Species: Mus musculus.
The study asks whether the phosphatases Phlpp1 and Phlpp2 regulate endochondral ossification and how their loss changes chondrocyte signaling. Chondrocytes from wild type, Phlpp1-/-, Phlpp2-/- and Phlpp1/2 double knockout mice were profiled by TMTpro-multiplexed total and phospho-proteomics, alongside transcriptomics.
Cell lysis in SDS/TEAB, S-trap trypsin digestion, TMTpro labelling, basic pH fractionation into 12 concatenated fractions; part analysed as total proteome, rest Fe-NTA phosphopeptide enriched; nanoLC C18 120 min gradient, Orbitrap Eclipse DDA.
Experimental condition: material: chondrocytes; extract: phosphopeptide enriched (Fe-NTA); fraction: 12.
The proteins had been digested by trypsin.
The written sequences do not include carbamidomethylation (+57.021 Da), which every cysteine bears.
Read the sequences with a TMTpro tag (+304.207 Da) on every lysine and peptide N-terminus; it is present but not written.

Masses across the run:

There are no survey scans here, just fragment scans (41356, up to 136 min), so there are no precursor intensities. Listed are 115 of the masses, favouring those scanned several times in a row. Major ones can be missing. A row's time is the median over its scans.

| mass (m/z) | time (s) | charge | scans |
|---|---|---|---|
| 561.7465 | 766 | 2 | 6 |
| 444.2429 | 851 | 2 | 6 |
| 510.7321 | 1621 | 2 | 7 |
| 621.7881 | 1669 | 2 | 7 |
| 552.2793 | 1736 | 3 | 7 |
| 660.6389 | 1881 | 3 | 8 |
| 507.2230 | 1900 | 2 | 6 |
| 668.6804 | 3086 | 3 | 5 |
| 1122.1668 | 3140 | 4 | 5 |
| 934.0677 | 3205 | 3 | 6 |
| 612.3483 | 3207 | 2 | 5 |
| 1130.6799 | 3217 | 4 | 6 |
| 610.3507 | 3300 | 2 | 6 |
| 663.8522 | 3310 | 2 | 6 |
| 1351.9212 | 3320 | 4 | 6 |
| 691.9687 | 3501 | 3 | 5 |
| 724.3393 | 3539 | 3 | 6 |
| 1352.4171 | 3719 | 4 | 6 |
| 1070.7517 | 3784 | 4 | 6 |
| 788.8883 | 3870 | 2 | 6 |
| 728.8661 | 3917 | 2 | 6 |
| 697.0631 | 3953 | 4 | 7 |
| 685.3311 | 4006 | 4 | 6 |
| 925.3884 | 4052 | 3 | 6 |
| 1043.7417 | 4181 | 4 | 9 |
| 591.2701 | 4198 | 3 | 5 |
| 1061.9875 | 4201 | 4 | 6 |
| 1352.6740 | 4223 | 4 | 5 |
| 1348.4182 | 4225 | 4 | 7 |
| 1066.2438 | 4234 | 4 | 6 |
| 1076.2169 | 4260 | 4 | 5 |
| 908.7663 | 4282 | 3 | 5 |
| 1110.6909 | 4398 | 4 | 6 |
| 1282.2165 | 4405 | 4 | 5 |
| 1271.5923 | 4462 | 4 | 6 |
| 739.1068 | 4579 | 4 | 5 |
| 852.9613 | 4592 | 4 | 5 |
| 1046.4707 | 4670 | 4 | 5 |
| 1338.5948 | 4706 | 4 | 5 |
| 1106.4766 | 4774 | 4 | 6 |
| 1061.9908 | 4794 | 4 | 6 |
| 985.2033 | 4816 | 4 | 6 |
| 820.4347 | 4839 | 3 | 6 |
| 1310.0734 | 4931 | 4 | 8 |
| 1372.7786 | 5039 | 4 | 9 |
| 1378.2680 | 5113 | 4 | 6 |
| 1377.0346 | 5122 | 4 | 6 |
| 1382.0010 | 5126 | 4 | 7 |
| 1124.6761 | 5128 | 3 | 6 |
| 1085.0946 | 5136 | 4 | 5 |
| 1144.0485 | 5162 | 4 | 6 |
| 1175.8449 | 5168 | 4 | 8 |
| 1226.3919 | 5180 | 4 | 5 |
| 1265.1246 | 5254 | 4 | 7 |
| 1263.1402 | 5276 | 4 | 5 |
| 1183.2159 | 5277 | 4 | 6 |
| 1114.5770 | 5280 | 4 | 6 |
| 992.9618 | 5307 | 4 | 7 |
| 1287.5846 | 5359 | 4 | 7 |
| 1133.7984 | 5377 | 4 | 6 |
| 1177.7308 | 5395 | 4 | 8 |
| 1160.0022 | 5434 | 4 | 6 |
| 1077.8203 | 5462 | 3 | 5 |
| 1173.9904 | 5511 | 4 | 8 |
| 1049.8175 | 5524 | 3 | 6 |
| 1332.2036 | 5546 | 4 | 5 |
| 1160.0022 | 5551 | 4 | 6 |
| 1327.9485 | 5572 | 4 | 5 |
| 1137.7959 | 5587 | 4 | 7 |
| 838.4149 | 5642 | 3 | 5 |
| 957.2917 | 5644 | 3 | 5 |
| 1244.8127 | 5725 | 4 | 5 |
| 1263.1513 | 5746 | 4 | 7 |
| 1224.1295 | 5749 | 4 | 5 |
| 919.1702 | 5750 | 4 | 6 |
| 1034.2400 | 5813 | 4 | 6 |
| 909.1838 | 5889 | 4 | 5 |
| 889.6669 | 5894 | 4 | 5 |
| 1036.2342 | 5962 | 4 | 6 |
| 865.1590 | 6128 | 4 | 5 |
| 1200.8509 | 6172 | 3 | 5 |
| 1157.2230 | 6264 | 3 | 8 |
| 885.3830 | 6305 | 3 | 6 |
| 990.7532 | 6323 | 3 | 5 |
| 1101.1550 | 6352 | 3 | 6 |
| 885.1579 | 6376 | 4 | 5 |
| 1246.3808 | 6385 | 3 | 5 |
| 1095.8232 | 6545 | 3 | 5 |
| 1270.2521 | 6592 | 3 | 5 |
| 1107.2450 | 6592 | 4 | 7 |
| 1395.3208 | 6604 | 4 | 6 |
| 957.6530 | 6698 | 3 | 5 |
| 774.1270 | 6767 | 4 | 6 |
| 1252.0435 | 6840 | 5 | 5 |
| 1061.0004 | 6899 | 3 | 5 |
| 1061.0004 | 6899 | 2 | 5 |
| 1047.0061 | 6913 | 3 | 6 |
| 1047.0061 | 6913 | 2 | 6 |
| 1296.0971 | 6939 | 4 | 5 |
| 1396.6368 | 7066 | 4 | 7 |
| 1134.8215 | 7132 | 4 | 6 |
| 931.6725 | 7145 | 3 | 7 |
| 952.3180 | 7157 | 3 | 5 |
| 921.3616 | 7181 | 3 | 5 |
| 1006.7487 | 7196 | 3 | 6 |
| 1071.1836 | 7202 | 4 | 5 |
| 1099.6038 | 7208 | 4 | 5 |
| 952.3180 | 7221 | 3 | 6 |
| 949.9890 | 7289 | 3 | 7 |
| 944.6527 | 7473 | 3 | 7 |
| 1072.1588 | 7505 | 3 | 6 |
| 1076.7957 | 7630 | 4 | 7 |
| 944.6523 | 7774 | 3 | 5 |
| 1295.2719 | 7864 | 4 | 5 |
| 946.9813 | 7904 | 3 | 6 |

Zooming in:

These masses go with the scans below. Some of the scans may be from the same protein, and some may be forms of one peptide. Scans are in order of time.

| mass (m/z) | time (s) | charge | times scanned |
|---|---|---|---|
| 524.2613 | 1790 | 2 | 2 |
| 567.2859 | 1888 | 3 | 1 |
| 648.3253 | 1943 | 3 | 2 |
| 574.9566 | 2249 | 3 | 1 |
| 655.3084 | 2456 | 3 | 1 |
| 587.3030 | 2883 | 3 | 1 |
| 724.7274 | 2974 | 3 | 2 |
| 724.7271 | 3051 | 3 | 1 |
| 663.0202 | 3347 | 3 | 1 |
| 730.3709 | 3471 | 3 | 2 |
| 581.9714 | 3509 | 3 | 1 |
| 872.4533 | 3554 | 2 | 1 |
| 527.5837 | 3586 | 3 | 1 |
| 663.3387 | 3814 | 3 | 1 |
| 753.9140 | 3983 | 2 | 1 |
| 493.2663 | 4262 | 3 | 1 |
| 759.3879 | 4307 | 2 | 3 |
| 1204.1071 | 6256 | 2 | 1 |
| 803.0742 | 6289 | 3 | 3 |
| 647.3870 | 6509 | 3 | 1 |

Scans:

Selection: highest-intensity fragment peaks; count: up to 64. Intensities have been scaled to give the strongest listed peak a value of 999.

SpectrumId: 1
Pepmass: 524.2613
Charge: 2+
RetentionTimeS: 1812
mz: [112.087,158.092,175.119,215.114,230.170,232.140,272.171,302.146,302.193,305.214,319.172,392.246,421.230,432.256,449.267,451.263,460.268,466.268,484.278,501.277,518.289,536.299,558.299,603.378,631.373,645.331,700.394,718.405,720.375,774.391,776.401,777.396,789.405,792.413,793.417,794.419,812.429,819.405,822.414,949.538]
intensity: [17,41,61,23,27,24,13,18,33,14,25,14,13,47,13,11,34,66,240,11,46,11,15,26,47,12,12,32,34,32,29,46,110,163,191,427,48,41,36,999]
Matched peaks:
175.119 → y1
232.140 → y2
319.172 → y3
432.256 → y4
392.246 → b1
449.267 → b2
158.092 → y1-NH3
215.114 → y2-NH3
302.146 → y3-NH3
501.277 → y5-H3PO4
558.299 → y6-H3PO4
518.289 → b3-H3PO4
631.373 → b4-H3PO4
718.405 → b5-H3PO4
112.087 → Imm-R-NH3
305.214 → whole tag
Rank 1: SGS(+79.97)LSGR (prob. 75%); SGS(+79.97)ISGR (prob. 15%)
The sequence fits with Ile and with Leu.
From: Serine/threonine-protein kinase N1 (Pkn1, P70268) (or a close relative)

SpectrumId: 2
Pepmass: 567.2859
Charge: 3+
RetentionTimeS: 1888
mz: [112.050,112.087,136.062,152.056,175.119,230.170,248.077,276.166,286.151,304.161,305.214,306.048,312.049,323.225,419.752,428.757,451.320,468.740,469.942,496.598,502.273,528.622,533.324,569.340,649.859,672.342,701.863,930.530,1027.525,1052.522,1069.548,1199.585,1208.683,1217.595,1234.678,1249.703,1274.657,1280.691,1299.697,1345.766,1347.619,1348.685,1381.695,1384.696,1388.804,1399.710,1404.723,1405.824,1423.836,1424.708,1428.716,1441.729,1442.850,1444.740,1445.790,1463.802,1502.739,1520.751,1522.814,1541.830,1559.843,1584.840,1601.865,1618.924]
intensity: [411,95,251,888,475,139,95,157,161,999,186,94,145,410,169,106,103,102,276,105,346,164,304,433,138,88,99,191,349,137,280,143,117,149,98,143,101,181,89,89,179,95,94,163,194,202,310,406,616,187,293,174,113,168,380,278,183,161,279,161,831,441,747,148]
Matched peaks:
175.119 → y1
304.161 → y2
672.342 → y5
533.324 → b2
286.151 → y2-H2O
1069.548 → y9-H3PO4
930.530 → b6-H3PO4
649.859 → b9-H3PO4 2+
112.087 → Imm-R-NH3
305.214 → whole tag
Rank 1: IDGTRT(+79.97)PRDER (prob. 70%); IDGT(+79.97)RTPRDER (prob. 20%)
The fragments leave the site open.
From: Upstream stimulatory factor 2 (Usf2, Q64705)

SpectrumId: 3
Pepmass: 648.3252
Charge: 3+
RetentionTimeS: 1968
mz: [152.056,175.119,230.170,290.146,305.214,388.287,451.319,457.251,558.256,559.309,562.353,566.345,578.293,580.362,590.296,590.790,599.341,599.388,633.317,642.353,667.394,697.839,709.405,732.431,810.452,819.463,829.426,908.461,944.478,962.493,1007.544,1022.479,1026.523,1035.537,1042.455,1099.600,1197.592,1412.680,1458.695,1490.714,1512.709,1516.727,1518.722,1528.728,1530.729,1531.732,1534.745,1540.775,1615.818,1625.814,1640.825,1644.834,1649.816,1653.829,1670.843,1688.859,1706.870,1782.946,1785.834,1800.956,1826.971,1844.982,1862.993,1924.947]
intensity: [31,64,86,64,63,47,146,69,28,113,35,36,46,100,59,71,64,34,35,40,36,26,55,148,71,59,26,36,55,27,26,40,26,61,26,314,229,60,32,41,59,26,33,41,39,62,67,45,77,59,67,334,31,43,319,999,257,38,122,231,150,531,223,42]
Matched peaks:
451.319 → y1
580.362 → y2
709.405 → y3
810.452 → y4
1026.523 → y6
562.353 → y2-H2O
732.431 → b4-H3PO4
819.463 → b5-H3PO4
1035.537 → b7-H3PO4
558.256 → b7-H2O 2+
633.317 → b9-H3PO4 2+
697.839 → b10-H3PO4 2+
305.214 → whole tag
Rank 1: T(+79.97)RTSSSETEEK (prob. 45%); TRTSS(+79.97)SETEEK (prob. 20%); TRTS(+79.97)SSETEEK (prob. 15%); TRT(+79.97)SSSETEEK (prob. 5%)
The fragments leave the site open.
From: CD2-associated protein (Cd2ap, Q9JLQ0)

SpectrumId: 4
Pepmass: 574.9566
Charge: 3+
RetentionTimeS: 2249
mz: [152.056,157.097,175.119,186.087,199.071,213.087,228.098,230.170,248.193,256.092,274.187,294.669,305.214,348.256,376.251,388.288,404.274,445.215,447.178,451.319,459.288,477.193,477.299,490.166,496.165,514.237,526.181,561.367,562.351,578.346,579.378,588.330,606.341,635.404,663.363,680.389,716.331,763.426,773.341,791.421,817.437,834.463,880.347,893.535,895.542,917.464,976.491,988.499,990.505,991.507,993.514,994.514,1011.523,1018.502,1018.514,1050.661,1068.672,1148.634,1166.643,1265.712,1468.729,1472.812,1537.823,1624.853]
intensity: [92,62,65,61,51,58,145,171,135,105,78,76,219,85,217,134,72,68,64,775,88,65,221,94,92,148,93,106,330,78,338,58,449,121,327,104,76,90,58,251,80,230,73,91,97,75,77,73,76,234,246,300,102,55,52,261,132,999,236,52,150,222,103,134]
Matched peaks:
451.319 → y1
579.378 → y2
376.251 → b1
477.299 → b2
606.341 → b3
663.363 → b4
791.421 → b5
561.367 → y2-H2O
562.351 → y2-NH3
834.463 → y5-H3PO4
459.288 → b2-H2O
588.330 → b3-H2O
917.464 → b7-H3PO4
348.256 → a1
578.346 → a3
763.426 → a5
305.214 → whole tag
Rank 1: ATEGQGS(+79.97)EQK (prob. 99%)
From: Antithrombin-III (SERPINC1, P41361, Bos taurus), a common contaminant

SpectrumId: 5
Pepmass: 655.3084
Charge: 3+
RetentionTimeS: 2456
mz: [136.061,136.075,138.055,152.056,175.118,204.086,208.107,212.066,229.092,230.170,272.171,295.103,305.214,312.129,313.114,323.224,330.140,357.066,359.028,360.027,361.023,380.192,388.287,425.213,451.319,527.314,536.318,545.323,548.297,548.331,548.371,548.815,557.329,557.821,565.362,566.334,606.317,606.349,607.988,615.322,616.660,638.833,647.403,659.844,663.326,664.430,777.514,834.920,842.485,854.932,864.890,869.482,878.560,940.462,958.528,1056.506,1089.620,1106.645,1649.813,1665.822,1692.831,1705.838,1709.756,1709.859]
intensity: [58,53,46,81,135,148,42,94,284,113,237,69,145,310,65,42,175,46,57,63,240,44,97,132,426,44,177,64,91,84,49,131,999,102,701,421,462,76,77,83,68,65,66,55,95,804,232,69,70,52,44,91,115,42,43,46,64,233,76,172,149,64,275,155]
Matched peaks: no assignments
Rank 1: not identified

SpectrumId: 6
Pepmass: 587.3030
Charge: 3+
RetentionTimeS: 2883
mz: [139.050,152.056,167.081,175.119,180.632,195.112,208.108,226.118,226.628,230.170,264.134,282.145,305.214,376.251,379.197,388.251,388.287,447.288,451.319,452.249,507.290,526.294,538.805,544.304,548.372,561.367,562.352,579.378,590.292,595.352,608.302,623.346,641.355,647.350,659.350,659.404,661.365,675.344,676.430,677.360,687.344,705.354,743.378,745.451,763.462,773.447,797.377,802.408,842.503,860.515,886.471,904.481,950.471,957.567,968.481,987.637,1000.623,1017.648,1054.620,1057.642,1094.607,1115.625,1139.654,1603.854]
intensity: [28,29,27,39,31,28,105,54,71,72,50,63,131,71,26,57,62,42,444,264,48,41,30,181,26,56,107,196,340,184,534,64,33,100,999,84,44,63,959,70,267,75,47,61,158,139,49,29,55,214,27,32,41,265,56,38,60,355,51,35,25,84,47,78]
Matched peaks:
451.319 → y1
579.378 → y2
676.430 → y3
763.462 → y4
860.515 → y5
957.567 → y6
1054.620 → y7
452.249 → b1
561.367 → y2-H2O
562.352 → y2-NH3
659.404 → y3-NH3
745.451 → y4-H2O
842.503 → y5-H2O
608.302 → b3-H3PO4
705.354 → b4-H3PO4
802.408 → b5-H3PO4
195.112 → internal-PP
226.118 → internal-PQ
264.134 → internal-PPS-H2O
282.145 → internal-PPS
379.197 → internal-PPPS
305.214 → whole tag
Rank 1: M(+15.99)SS(+79.97)PPPSPQK (prob. 85%); M(+15.99)S(+79.97)SPPPSPQK (prob. 15%)
The fragments leave the site open.
From: Fibronectin type-III domain-containing protein 3A (Fndc3a, Q8BX90)

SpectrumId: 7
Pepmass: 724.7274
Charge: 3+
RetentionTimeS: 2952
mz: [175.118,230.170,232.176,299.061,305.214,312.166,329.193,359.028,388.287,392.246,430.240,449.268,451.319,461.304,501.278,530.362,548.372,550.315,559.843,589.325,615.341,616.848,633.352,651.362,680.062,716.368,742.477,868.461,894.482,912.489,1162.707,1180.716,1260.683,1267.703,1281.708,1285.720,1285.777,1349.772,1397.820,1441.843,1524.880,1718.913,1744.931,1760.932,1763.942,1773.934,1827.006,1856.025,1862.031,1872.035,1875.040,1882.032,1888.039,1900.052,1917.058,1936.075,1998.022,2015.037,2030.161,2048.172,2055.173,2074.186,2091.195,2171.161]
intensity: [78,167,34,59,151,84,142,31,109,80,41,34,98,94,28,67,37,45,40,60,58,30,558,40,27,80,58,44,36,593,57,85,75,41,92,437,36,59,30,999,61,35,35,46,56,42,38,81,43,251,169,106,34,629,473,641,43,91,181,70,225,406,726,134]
Matched peaks:
175.118 → y1
329.193 → y3
430.240 → y4
501.278 → y5
716.368 → y7
912.489 → y9
1441.843 → y11
392.246 → b1
449.268 → b2
550.315 → b3
1260.683 → b6
312.166 → y3-NH3
894.482 → y9-H2O
1524.880 → y12-H3PO4
633.352 → b4-H3PO4
1162.707 → b6-H3PO4
305.214 → whole tag
Rank 1: SGTT(+79.97)PKPVTNATPGR (prob. 99%)
From: Cell division cycle 5-like protein (Cdc5l, Q6A068)

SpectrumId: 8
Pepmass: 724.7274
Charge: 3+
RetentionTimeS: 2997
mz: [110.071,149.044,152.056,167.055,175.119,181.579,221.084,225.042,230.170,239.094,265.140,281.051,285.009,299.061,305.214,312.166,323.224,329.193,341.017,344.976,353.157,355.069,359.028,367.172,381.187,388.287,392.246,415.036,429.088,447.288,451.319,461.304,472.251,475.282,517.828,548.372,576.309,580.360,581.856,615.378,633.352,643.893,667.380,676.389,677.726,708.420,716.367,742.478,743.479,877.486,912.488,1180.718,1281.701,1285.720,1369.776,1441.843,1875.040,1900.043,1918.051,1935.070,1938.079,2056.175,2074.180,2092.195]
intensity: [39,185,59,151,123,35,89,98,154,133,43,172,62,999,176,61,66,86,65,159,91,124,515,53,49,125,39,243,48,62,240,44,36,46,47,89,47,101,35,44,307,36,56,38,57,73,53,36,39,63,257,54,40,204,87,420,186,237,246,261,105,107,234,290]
The same precursor as scan 7. The peaks in common include scan 7's b1, y1, y3, y7, y9 and y11.
Matched peaks:
175.119 → y1
329.193 → y3
716.367 → y7
912.488 → y9
1441.843 → y11
392.246 → b1
312.166 → y3-NH3
633.352 → b4-H3PO4
581.856 → b6-H3PO4 2+
305.214 → whole tag
Rank 1: SGTT(+79.97)PKPVTNATPGR (prob. 70%); SGT(+79.97)TPKPVTNATPGR (prob. 15%)
The fragments leave the site open.
From: Cell division cycle 5-like protein (Cdc5l, Q6A068)

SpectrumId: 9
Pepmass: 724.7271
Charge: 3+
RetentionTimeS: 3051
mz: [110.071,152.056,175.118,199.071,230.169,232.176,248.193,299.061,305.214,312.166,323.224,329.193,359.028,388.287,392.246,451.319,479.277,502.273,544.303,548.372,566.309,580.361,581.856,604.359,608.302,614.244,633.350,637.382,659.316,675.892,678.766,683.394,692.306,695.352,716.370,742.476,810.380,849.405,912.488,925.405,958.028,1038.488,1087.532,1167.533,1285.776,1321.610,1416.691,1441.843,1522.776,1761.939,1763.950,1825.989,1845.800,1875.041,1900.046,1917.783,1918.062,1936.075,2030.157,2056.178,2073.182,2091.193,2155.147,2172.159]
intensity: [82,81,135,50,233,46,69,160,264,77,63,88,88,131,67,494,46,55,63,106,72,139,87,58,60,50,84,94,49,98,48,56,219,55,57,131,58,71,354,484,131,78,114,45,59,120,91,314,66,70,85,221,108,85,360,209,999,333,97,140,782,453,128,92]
The same precursor as scan 7, but 2 min later. Recurring here: scan 7's b1, y1, y3, y7, y9 and y11.
Matched peaks:
175.118 → y1
329.193 → y3
716.370 → y7
912.488 → y9
1441.843 → y11
392.246 → b1
312.166 → y3-NH3
633.350 → b4-H3PO4
581.856 → b6-H3PO4 2+
2172.159 → parent
305.214 → whole tag
Rank 1: SGTT(+79.97)PKPVTNATPGR (prob. 65%); SGT(+79.97)TPKPVTNATPGR (prob. 25%)
The fragments leave the site open.
From: Cell division cycle 5-like protein (Cdc5l, Q6A068)

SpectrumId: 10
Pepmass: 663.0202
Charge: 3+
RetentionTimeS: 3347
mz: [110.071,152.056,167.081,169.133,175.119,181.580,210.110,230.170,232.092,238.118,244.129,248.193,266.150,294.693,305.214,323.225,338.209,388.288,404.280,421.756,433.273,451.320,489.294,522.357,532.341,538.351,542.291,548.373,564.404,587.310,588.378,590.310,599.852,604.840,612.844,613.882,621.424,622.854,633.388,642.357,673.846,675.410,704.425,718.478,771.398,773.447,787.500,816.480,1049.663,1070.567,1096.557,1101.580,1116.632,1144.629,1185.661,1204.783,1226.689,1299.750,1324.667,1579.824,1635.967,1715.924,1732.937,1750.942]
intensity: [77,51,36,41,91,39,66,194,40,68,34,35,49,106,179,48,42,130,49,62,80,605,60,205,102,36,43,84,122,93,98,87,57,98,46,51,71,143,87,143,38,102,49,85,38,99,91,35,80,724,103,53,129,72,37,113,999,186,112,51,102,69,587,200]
Matched peaks:
451.320 → y1
588.378 → y2
294.693 → y2 2+
675.410 → y3
338.209 → y3 2+
1116.632 → y8
433.273 → b1
532.341 → b2
633.388 → b3
704.425 → b4
1185.661 → y9-H3PO4
773.447 → b5-H3PO4
1101.580 → b9-H3PO4
232.092 → internal-SSG
110.071 → Imm-H
305.214 → whole tag
Rank 1: QVTAS(+79.97)PSSGLSHK (prob. 98%)
From: Tyrosine-protein kinase ABL1 (Abl1, P00520)

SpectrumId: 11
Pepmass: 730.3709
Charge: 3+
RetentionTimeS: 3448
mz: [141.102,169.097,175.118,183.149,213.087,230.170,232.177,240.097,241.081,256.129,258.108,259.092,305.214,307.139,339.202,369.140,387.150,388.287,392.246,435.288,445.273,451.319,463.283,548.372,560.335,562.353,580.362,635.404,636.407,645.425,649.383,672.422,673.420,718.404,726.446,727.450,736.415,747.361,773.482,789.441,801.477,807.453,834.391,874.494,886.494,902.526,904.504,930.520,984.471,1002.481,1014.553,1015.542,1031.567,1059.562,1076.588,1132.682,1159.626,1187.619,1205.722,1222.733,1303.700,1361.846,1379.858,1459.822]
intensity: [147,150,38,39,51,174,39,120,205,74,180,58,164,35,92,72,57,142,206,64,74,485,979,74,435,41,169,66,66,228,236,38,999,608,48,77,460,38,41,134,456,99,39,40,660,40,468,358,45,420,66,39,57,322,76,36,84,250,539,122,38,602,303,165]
Matched peaks:
451.319 → y1
580.362 → y2
747.361 → y3
834.391 → y4
1002.481 → y6
392.246 → b1
463.283 → b2
560.335 → b3
673.420 → b4
801.477 → b5
930.520 → b6
1059.562 → b7
1187.619 → b8
562.353 → y2-H2O
649.383 → y3-H3PO4
736.415 → y4-H3PO4
807.453 → y5-H3PO4
904.504 → y6-H3PO4
984.471 → y6-H2O
445.273 → b2-H2O
435.288 → a2
645.425 → a4
773.482 → a5
902.526 → a6
1031.567 → a7
1159.626 → a8
141.102 → internal-AP-CO
169.097 → internal-AP
240.097 → internal-QE-H2O
241.081 → internal-EE-H2O
256.129 → internal-PAS
258.108 → internal-QE
259.092 → internal-EE
339.202 → internal-PIQ
369.140 → internal-QEE-H2O
387.150 → internal-QEE
305.214 → whole tag
Rank 1: SAPIQEEQPASS(+79.97)EK (prob. 98%)
From: Spermatogenesis-associated serine-rich protein 2 (Spats2, Q8K1N4)

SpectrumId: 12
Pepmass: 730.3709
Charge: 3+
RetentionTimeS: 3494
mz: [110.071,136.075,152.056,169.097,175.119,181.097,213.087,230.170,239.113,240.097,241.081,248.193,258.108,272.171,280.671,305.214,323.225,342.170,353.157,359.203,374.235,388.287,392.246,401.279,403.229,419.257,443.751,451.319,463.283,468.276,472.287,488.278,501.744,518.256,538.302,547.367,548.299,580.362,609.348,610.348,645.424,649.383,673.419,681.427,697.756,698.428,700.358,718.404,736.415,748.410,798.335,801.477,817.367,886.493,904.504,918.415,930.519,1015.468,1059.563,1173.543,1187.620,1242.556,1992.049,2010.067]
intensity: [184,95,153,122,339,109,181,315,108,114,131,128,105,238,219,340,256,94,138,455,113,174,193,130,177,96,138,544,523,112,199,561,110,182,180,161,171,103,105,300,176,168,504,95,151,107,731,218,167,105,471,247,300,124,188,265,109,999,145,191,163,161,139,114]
The same precursor as scan 11. Recurring here: that scan's b2, b4, b5, b6, b7, b8, y1 and y2.
Matched peaks:
451.319 → y1
580.362 → y2
501.744 → y6 2+
392.246 → b1
463.283 → b2
673.419 → b4
801.477 → b5
930.519 → b6
1059.563 → b7
1187.620 → b8
649.383 → y3-H3PO4
736.415 → y4-H3PO4
817.367 → y4-NH3
904.504 → y6-H3PO4
1242.556 → y8-NH3
645.424 → a4
305.214 → whole tag
Rank 1: SAPIQEEQPASS(+79.97)EK (prob. 80%); SAPIQEEQPAS(+79.97)SEK (prob. 15%)
The fragments leave the site open.
From: Spermatogenesis-associated serine-rich protein 2 (Spats2, Q8K1N4)

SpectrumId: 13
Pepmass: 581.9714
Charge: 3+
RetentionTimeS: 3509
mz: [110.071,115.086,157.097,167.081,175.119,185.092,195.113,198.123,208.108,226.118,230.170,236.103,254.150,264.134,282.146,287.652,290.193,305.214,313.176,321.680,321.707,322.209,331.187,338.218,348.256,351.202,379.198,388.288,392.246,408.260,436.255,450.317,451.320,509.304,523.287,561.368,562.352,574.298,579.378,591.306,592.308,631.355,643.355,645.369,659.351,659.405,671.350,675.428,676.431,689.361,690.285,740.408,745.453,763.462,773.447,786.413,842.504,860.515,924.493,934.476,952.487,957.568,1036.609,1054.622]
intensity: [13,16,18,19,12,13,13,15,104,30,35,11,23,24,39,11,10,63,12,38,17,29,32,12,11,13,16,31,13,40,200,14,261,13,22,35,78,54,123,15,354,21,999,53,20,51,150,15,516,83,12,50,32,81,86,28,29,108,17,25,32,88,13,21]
Compared with scan 6, the neutral mass is about 15.99 Da lighter. The peaks in common include that scan's y1, y2, y3, y4, y5, y6 and y7. Moved by the same mass: that scan's b1 to 436.255.
Matched peaks:
451.320 → y1
579.378 → y2
290.193 → y2 2+
676.431 → y3
763.462 → y4
860.515 → y5
957.568 → y6
1054.622 → y7
436.255 → b1
523.287 → b2
690.285 → b3
561.368 → y2-H2O
562.352 → y2-NH3
659.405 → y3-NH3
745.453 → y4-H2O
842.504 → y5-H2O
1036.609 → y7-H2O
592.308 → b3-H3PO4
689.361 → b4-H3PO4
786.413 → b5-H3PO4
408.260 → a1
157.097 → internal-PS-CO
167.081 → internal-PS-H2O
185.092 → internal-PS
195.113 → internal-PP
198.123 → internal-PQ-CO
226.118 → internal-PQ
264.134 → internal-PPS-H2O
282.146 → internal-PPS
379.198 → internal-PPPS
305.214 → whole tag
Rank 1: MSS(+79.97)PPPSPQK (prob. 98%)
From: Fibronectin type-III domain-containing protein 3A (Fndc3a, Q8BX90)

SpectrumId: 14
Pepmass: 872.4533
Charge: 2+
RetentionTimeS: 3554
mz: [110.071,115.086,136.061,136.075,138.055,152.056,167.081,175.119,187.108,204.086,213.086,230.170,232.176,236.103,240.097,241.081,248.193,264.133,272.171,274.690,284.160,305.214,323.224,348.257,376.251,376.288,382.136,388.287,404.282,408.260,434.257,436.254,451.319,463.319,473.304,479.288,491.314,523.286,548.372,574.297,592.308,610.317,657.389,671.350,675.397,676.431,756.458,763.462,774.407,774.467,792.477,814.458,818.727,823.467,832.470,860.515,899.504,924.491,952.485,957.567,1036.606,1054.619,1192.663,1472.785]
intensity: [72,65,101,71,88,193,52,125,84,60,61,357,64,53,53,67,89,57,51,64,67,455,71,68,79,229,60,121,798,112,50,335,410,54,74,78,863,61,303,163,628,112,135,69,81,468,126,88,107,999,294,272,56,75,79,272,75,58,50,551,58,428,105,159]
The same neutral mass as scan 13, in a different charge state. The peaks in common include that scan's b1, b2, y1, y3, y4, y5, y6 and y7.
Matched peaks:
451.319 → y1
676.431 → y3
763.462 → y4
860.515 → y5
957.567 → y6
479.288 → y6 2+
1054.619 → y7
436.254 → b1
523.286 → b2
1036.606 → y7-H2O
592.308 → b3-H3PO4
408.260 → a1
823.467 → parent-H3PO4 2+
305.214 → whole tag
Rank 1: MSS(+79.97)PPPSPQK (prob. 99%)
From: Fibronectin type-III domain-containing protein 3A (Fndc3a, Q8BX90)

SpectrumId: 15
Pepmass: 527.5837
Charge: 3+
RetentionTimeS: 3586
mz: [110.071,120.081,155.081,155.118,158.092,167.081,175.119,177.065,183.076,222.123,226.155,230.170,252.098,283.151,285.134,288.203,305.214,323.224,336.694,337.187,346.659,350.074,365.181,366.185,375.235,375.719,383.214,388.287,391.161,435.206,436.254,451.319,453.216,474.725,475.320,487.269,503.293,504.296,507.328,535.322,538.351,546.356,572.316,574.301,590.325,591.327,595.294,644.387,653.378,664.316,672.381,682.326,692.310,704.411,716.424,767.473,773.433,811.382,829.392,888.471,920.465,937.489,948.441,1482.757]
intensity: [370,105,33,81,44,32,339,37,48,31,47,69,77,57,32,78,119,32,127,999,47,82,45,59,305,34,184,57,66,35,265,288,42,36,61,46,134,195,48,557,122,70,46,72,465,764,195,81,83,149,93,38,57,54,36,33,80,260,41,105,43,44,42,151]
Matched peaks:
175.119 → y1
383.214 → y3
595.294 → y5
436.254 → b1
535.322 → b2
672.381 → b3
336.694 → b3 2+
158.092 → y1-NH3
366.185 → y3-NH3
664.316 → y6-H3PO4
811.382 → y7-H3PO4
948.441 → y8-H3PO4
474.725 → y8-H3PO4 2+
888.471 → b5-H3PO4
507.328 → a2
644.387 → a3
110.071 → Imm-H
120.081 → Imm-F
305.214 → whole tag
Rank 1: MVHFS(+79.97)PDAHR (prob. 95%)
From: G patch domain-containing protein 2 (Gpatch2, Q7TQC7)

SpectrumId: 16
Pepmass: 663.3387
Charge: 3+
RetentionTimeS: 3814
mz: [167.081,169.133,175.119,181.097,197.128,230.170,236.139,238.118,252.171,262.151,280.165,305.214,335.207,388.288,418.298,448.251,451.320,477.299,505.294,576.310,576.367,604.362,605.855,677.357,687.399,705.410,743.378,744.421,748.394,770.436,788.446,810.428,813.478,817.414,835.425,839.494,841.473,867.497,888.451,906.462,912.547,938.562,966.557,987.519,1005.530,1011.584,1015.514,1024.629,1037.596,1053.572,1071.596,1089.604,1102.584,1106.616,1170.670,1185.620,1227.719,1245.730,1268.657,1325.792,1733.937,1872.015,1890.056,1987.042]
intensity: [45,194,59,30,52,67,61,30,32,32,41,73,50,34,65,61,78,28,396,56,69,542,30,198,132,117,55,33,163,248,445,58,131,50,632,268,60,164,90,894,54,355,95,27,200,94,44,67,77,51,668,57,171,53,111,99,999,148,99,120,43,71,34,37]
Matched peaks:
175.119 → y1
262.151 → y2
448.251 → y4
576.310 → y5
677.357 → y6
748.394 → y7
835.425 → y8
906.462 → y9
1005.530 → y10
1102.584 → y11
505.294 → b2
604.362 → b3
705.410 → b4
817.414 → y8-H2O
888.451 → y9-H2O
987.519 → y10-H2O
1185.620 → y12-H3PO4
687.399 → b4-H2O
788.446 → b5-H3PO4
477.299 → a2
576.367 → a3
169.133 → internal-PV-CO
197.128 → internal-PV
305.214 → whole tag
Rank 1: EAVTT(+79.97)PVASATQSVSR (prob. 99%)
From: Retinoblastoma-like protein 1 (Rbl1, Q64701)

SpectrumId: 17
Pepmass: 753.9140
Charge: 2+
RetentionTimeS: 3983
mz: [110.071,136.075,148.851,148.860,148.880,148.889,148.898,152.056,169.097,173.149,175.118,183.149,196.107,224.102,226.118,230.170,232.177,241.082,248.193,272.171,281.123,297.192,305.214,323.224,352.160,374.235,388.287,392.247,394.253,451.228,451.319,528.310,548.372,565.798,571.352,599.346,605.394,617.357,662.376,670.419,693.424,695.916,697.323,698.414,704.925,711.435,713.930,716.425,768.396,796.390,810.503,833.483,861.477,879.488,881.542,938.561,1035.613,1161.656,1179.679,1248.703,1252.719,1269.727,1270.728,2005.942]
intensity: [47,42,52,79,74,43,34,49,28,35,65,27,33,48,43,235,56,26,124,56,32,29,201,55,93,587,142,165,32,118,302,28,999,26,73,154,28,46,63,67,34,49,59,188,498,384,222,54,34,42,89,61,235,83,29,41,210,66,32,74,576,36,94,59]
Matched peaks:
451.319 → y1
548.372 → y2
711.435 → y3
810.503 → y4
881.542 → y5
938.561 → y6
1035.613 → y7
697.323 → b4
796.390 → b5
693.424 → y3-H2O
528.310 → b3-H3PO4
599.346 → b4-H3PO4
698.414 → b5-H3PO4
861.477 → b6-H3PO4
768.396 → a5
704.925 → parent-H3PO4 2+
226.118 → internal-PGA
136.075 → Imm-Y
305.214 → whole tag
Rank 1: S(+79.97)PGAVYPK (prob. 99%)
From: CD2-associated protein (Cd2ap, Q9JLQ0)

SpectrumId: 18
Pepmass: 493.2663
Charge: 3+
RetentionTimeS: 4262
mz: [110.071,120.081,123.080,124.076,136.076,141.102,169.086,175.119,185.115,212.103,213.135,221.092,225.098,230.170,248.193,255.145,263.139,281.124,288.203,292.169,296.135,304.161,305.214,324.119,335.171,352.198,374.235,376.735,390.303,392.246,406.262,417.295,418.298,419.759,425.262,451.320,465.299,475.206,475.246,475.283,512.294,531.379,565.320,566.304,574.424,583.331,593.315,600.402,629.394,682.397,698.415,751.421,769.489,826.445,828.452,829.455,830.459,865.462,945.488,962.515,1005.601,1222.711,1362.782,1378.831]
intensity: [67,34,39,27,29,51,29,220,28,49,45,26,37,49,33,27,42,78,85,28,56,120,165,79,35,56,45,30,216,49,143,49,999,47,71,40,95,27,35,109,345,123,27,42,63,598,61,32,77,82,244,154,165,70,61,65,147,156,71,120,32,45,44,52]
Matched peaks:
175.119 → y1
288.203 → y2
425.262 → y3
213.135 → y3 2+
512.294 → y4
583.331 → y5
292.169 → y5 2+
682.397 → y6
418.298 → b1
629.394 → b3
565.320 → y5-H2O
566.304 → y5-NH3
751.421 → y7-H3PO4
865.462 → y8-H3PO4
962.515 → y9-H3PO4
698.415 → b4-H3PO4
390.303 → a1
212.103 → internal-PN
225.098 → internal-SH
296.135 → internal-ASH
110.071 → Imm-H
305.214 → whole tag
Rank 1: LPNS(+79.97)VASHIR (prob. 99%)
From: Tetratricopeptide repeat protein 7A (Ttc7a, Q8BGB2)

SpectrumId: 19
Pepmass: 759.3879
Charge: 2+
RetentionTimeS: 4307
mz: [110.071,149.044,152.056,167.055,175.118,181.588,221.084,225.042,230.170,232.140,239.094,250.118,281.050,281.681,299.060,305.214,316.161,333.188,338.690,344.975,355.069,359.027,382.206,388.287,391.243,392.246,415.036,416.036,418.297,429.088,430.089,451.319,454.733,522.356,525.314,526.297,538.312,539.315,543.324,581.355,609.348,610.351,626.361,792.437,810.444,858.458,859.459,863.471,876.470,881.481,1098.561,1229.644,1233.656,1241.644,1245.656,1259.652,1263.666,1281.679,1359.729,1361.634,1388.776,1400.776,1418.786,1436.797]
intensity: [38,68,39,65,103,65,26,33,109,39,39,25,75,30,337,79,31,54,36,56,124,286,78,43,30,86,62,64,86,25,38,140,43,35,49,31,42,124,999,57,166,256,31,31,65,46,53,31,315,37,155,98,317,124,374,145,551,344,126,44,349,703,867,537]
Matched peaks:
175.118 → y1
232.140 → y2
333.188 → y3
543.324 → y5
392.246 → b1
539.315 → b2
610.351 → b3
316.161 → y3-NH3
525.314 → y5-H2O
526.297 → y5-NH3
626.361 → y6-H3PO4
810.444 → y8-H3PO4
881.481 → y9-H3PO4
305.214 → whole tag
Rank 1: SFAPST(+79.97)PLTGR (prob. 80%); SFAPS(+79.97)TPLTGR (prob. 15%)
The fragments leave the site open.
From: Retinoblastoma-like protein 1 (Rbl1, Q64701)

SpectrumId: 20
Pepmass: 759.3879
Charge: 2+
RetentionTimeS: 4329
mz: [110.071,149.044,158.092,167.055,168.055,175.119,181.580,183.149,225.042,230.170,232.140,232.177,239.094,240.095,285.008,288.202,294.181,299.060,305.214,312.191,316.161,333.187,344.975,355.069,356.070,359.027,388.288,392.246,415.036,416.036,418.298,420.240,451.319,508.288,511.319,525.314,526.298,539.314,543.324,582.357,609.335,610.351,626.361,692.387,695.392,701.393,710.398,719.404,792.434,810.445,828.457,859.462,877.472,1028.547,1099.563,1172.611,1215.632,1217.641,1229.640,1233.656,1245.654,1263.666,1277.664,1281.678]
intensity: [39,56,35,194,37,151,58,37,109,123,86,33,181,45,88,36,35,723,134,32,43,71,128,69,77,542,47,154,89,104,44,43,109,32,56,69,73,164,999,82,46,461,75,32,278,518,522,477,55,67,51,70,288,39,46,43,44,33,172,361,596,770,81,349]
Matched peaks:
175.119 → y1
232.140 → y2
333.187 → y3
543.324 → y5
392.246 → b1
539.314 → b2
610.351 → b3
158.092 → y1-NH3
316.161 → y3-NH3
525.314 → y5-H2O
526.298 → y5-NH3
626.361 → y6-H3PO4
810.445 → y8-H3PO4
1028.547 → y10-H3PO4
877.472 → b6-H3PO4
511.319 → a2
582.357 → a3
710.398 → parent-H3PO4 2+
294.181 → internal-PLT-H2O
312.191 → internal-PLT
305.214 → whole tag
Rank 1: SFAPST(+79.97)PLTGR (prob. 90%); SFAPS(+79.97)TPLTGR (prob. 5%)
The fragments leave the site open.
From: Retinoblastoma-like protein 1 (Rbl1, Q64701)

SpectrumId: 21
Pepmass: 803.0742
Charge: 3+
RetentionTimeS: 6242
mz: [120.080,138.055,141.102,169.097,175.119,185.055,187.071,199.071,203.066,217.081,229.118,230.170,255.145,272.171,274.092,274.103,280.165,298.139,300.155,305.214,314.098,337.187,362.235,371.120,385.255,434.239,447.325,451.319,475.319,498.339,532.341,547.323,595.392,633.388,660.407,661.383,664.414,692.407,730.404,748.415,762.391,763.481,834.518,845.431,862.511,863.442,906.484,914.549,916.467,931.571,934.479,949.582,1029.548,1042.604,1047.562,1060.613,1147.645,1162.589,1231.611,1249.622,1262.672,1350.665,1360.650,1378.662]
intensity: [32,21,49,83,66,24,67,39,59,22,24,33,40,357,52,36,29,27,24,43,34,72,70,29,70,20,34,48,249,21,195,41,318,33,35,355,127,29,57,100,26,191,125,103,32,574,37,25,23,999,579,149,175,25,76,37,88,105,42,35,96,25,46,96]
Matched peaks:
175.119 → y1
272.171 → y2
385.255 → y3
498.339 → y4
595.392 → y5
762.391 → y6
1029.548 → y9
1360.650 → y12
362.235 → b1
475.319 → b2
532.341 → b3
661.383 → b4
748.415 → b5
863.442 → b6
934.479 → b7
1047.562 → b8
1162.589 → b9
1249.622 → b10
1378.662 → b11
255.145 → y2-NH3
664.414 → y6-H3PO4
763.481 → y7-H3PO4
834.518 → y8-H3PO4
931.571 → y9-H3PO4
1060.613 → y10-H3PO4
1147.645 → y11-H3PO4
1262.672 → y12-H3PO4
730.404 → b5-H2O
845.431 → b6-H2O
916.467 → b7-H2O
1231.611 → b10-H2O
447.325 → a2
633.388 → a4
906.484 → a7
1350.665 → a11
141.102 → internal-PA-CO
169.097 → internal-PA
185.055 → internal-SD-H2O
187.071 → internal-GE
199.071 → internal-ES-H2O
203.066 → internal-SD
217.081 → internal-ES
229.118 → internal-LD
274.103 → internal-GES
298.139 → internal-EPA
300.155 → internal-LGE
305.214 → whole tag
Rank 1: GLGESDALDSEPAVS(+79.97)PLLPR (prob. 99%)
From: Tyrosine-protein kinase ABL1 (Abl1, P00520)

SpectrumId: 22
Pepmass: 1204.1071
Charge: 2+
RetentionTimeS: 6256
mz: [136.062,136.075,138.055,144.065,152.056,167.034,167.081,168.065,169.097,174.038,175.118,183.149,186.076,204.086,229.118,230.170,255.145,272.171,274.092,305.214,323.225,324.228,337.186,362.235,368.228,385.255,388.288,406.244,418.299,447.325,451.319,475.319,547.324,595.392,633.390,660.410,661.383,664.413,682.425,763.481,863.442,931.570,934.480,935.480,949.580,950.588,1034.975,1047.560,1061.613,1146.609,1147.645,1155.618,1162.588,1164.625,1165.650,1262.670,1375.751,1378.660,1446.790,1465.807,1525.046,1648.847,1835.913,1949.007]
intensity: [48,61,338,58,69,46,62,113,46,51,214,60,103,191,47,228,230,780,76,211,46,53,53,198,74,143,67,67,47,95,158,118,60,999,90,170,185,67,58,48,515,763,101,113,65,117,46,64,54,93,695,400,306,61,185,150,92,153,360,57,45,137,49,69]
Same neutral mass as scan 21, at another charge and at about the same time. Shared peaks include that scan's b7, b8, b9, b11, y1, y2, y3 and y5.
Matched peaks:
175.118 → y1
272.171 → y2
385.255 → y3
595.392 → y5
362.235 → b1
475.319 → b2
661.383 → b4
863.442 → b6
934.480 → b7
1047.560 → b8
1162.588 → b9
1378.660 → b11
255.145 → y2-NH3
368.228 → y3-NH3
664.413 → y6-H3PO4
763.481 → y7-H3PO4
931.570 → y9-H3PO4
1147.645 → y11-H3PO4
1262.670 → y12-H3PO4
1375.751 → y13-H3PO4
1446.790 → y14-H3PO4
1648.847 → y16-H3PO4
447.325 → a2
633.390 → a4
169.097 → internal-PA
229.118 → internal-LD
324.228 → internal-PLL
305.214 → whole tag
935.480 → b7 isotope
Rank 1: GLGESDALDSEPAVS(+79.97)PLLPR (prob. 99%)
From: Tyrosine-protein kinase ABL1 (Abl1, P00520)

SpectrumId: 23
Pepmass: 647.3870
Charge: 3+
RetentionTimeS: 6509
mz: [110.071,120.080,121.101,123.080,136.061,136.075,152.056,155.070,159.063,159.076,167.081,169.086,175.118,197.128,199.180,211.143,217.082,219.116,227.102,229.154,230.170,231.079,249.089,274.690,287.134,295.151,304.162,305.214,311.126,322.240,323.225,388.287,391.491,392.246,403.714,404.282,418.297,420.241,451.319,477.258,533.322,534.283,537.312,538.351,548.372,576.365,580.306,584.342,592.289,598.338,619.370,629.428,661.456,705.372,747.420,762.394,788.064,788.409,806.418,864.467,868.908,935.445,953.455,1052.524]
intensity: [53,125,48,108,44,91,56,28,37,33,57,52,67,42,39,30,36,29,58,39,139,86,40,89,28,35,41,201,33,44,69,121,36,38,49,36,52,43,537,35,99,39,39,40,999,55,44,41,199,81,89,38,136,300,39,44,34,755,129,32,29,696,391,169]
Matched peaks:
451.319 → y1
548.372 → y2
274.690 → y2 2+
661.456 → y3
477.258 → b2
592.289 → b3
705.372 → b4
806.418 → b5
953.455 → b6
1052.524 → b7
788.409 → b5-H2O
935.445 → b6-H2O
211.143 → internal-LP
231.079 → internal-TM(+15.99)-H2O
249.089 → internal-TM(+15.99)
305.214 → whole tag
Rank 1: GDDITM(+15.99)VLILPK selected as M+1 (prob. 98%)
From: Antithrombin-III (SERPINC1, P41361, Bos taurus), a common contaminant

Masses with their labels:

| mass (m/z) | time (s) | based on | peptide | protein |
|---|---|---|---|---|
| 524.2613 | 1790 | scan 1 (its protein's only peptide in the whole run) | SGS(+79.97)LSGR (I or L uncertain) | Pkn1 (or a close relative) (rests on one peptide) |
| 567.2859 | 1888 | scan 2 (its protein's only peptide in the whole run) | IDGTRT(+79.97)PRDER (site uncertain) | Usf2 (rests on one peptide) |
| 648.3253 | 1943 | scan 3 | T(+79.97)RTSSSETEEK (site uncertain) | Cd2ap |
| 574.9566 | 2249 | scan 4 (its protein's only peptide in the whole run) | ATEGQGS(+79.97)EQK | SERPINC1 of Bos taurus, a contaminant (rests on one peptide) |
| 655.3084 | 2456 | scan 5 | unknown | - |
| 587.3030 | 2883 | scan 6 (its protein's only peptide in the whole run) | M(+15.99)SS(+79.97)PPPSPQK (site uncertain) | Fndc3a (rests on one peptide) |
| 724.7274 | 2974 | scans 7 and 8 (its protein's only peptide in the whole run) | SGTT(+79.97)PKPVTNATPGR | Cdc5l (rests on one peptide) |
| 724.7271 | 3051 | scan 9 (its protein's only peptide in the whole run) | SGTT(+79.97)PKPVTNATPGR (site uncertain) | Cdc5l (rests on one peptide) |
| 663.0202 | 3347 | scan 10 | QVTAS(+79.97)PSSGLSHK | Abl1 |
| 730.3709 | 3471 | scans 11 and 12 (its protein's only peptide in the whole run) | SAPIQEEQPASS(+79.97)EK | Spats2 (rests on one peptide) |
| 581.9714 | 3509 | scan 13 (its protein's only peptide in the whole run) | MSS(+79.97)PPPSPQK | Fndc3a (rests on one peptide) |
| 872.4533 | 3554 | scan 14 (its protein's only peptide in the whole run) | MSS(+79.97)PPPSPQK | Fndc3a (rests on one peptide) |
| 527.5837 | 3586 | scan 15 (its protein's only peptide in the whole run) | MVHFS(+79.97)PDAHR | Gpatch2 (rests on one peptide) |
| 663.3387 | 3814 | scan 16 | EAVTT(+79.97)PVASATQSVSR | Rbl1 |
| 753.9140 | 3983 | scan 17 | S(+79.97)PGAVYPK | Cd2ap |
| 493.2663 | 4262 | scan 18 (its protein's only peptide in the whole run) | LPNS(+79.97)VASHIR | Ttc7a (rests on one peptide) |
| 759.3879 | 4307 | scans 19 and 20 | SFAPST(+79.97)PLTGR (site uncertain) | Rbl1 |
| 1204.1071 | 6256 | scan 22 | GLGESDALDSEPAVS(+79.97)PLLPR | Abl1 |
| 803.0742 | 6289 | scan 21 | GLGESDALDSEPAVS(+79.97)PLLPR | Abl1 |
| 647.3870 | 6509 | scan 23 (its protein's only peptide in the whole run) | GDDITM(+15.99)VLILPK selected as M+1 | SERPINC1 of Bos taurus, a contaminant (rests on one peptide) |

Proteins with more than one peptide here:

- Scans 3 and 17: 2 peptides of CD2-associated protein (Cd2ap, Q9JLQ0). These scans cover residues 229-239 and 404-411 of its 637 residues.
- Scans 4 and 23: 2 peptides of Antithrombin-III (SERPINC1, P41361, Bos taurus), a common contaminant. These scans cover residues 63-72 and 309-320 of its 465 residues.
- Scans 10, 21 and 22: 2 peptides of Tyrosine-protein kinase ABL1 (Abl1, P00520). These scans cover residues 555-574 and 819-831 of its 1123 residues.
- Scans 16, 19 and 20: 2 peptides of Retinoblastoma-like protein 1 (Rbl1, Q64701). These scans cover residues 364-374 and 381-396 of its 1063 residues.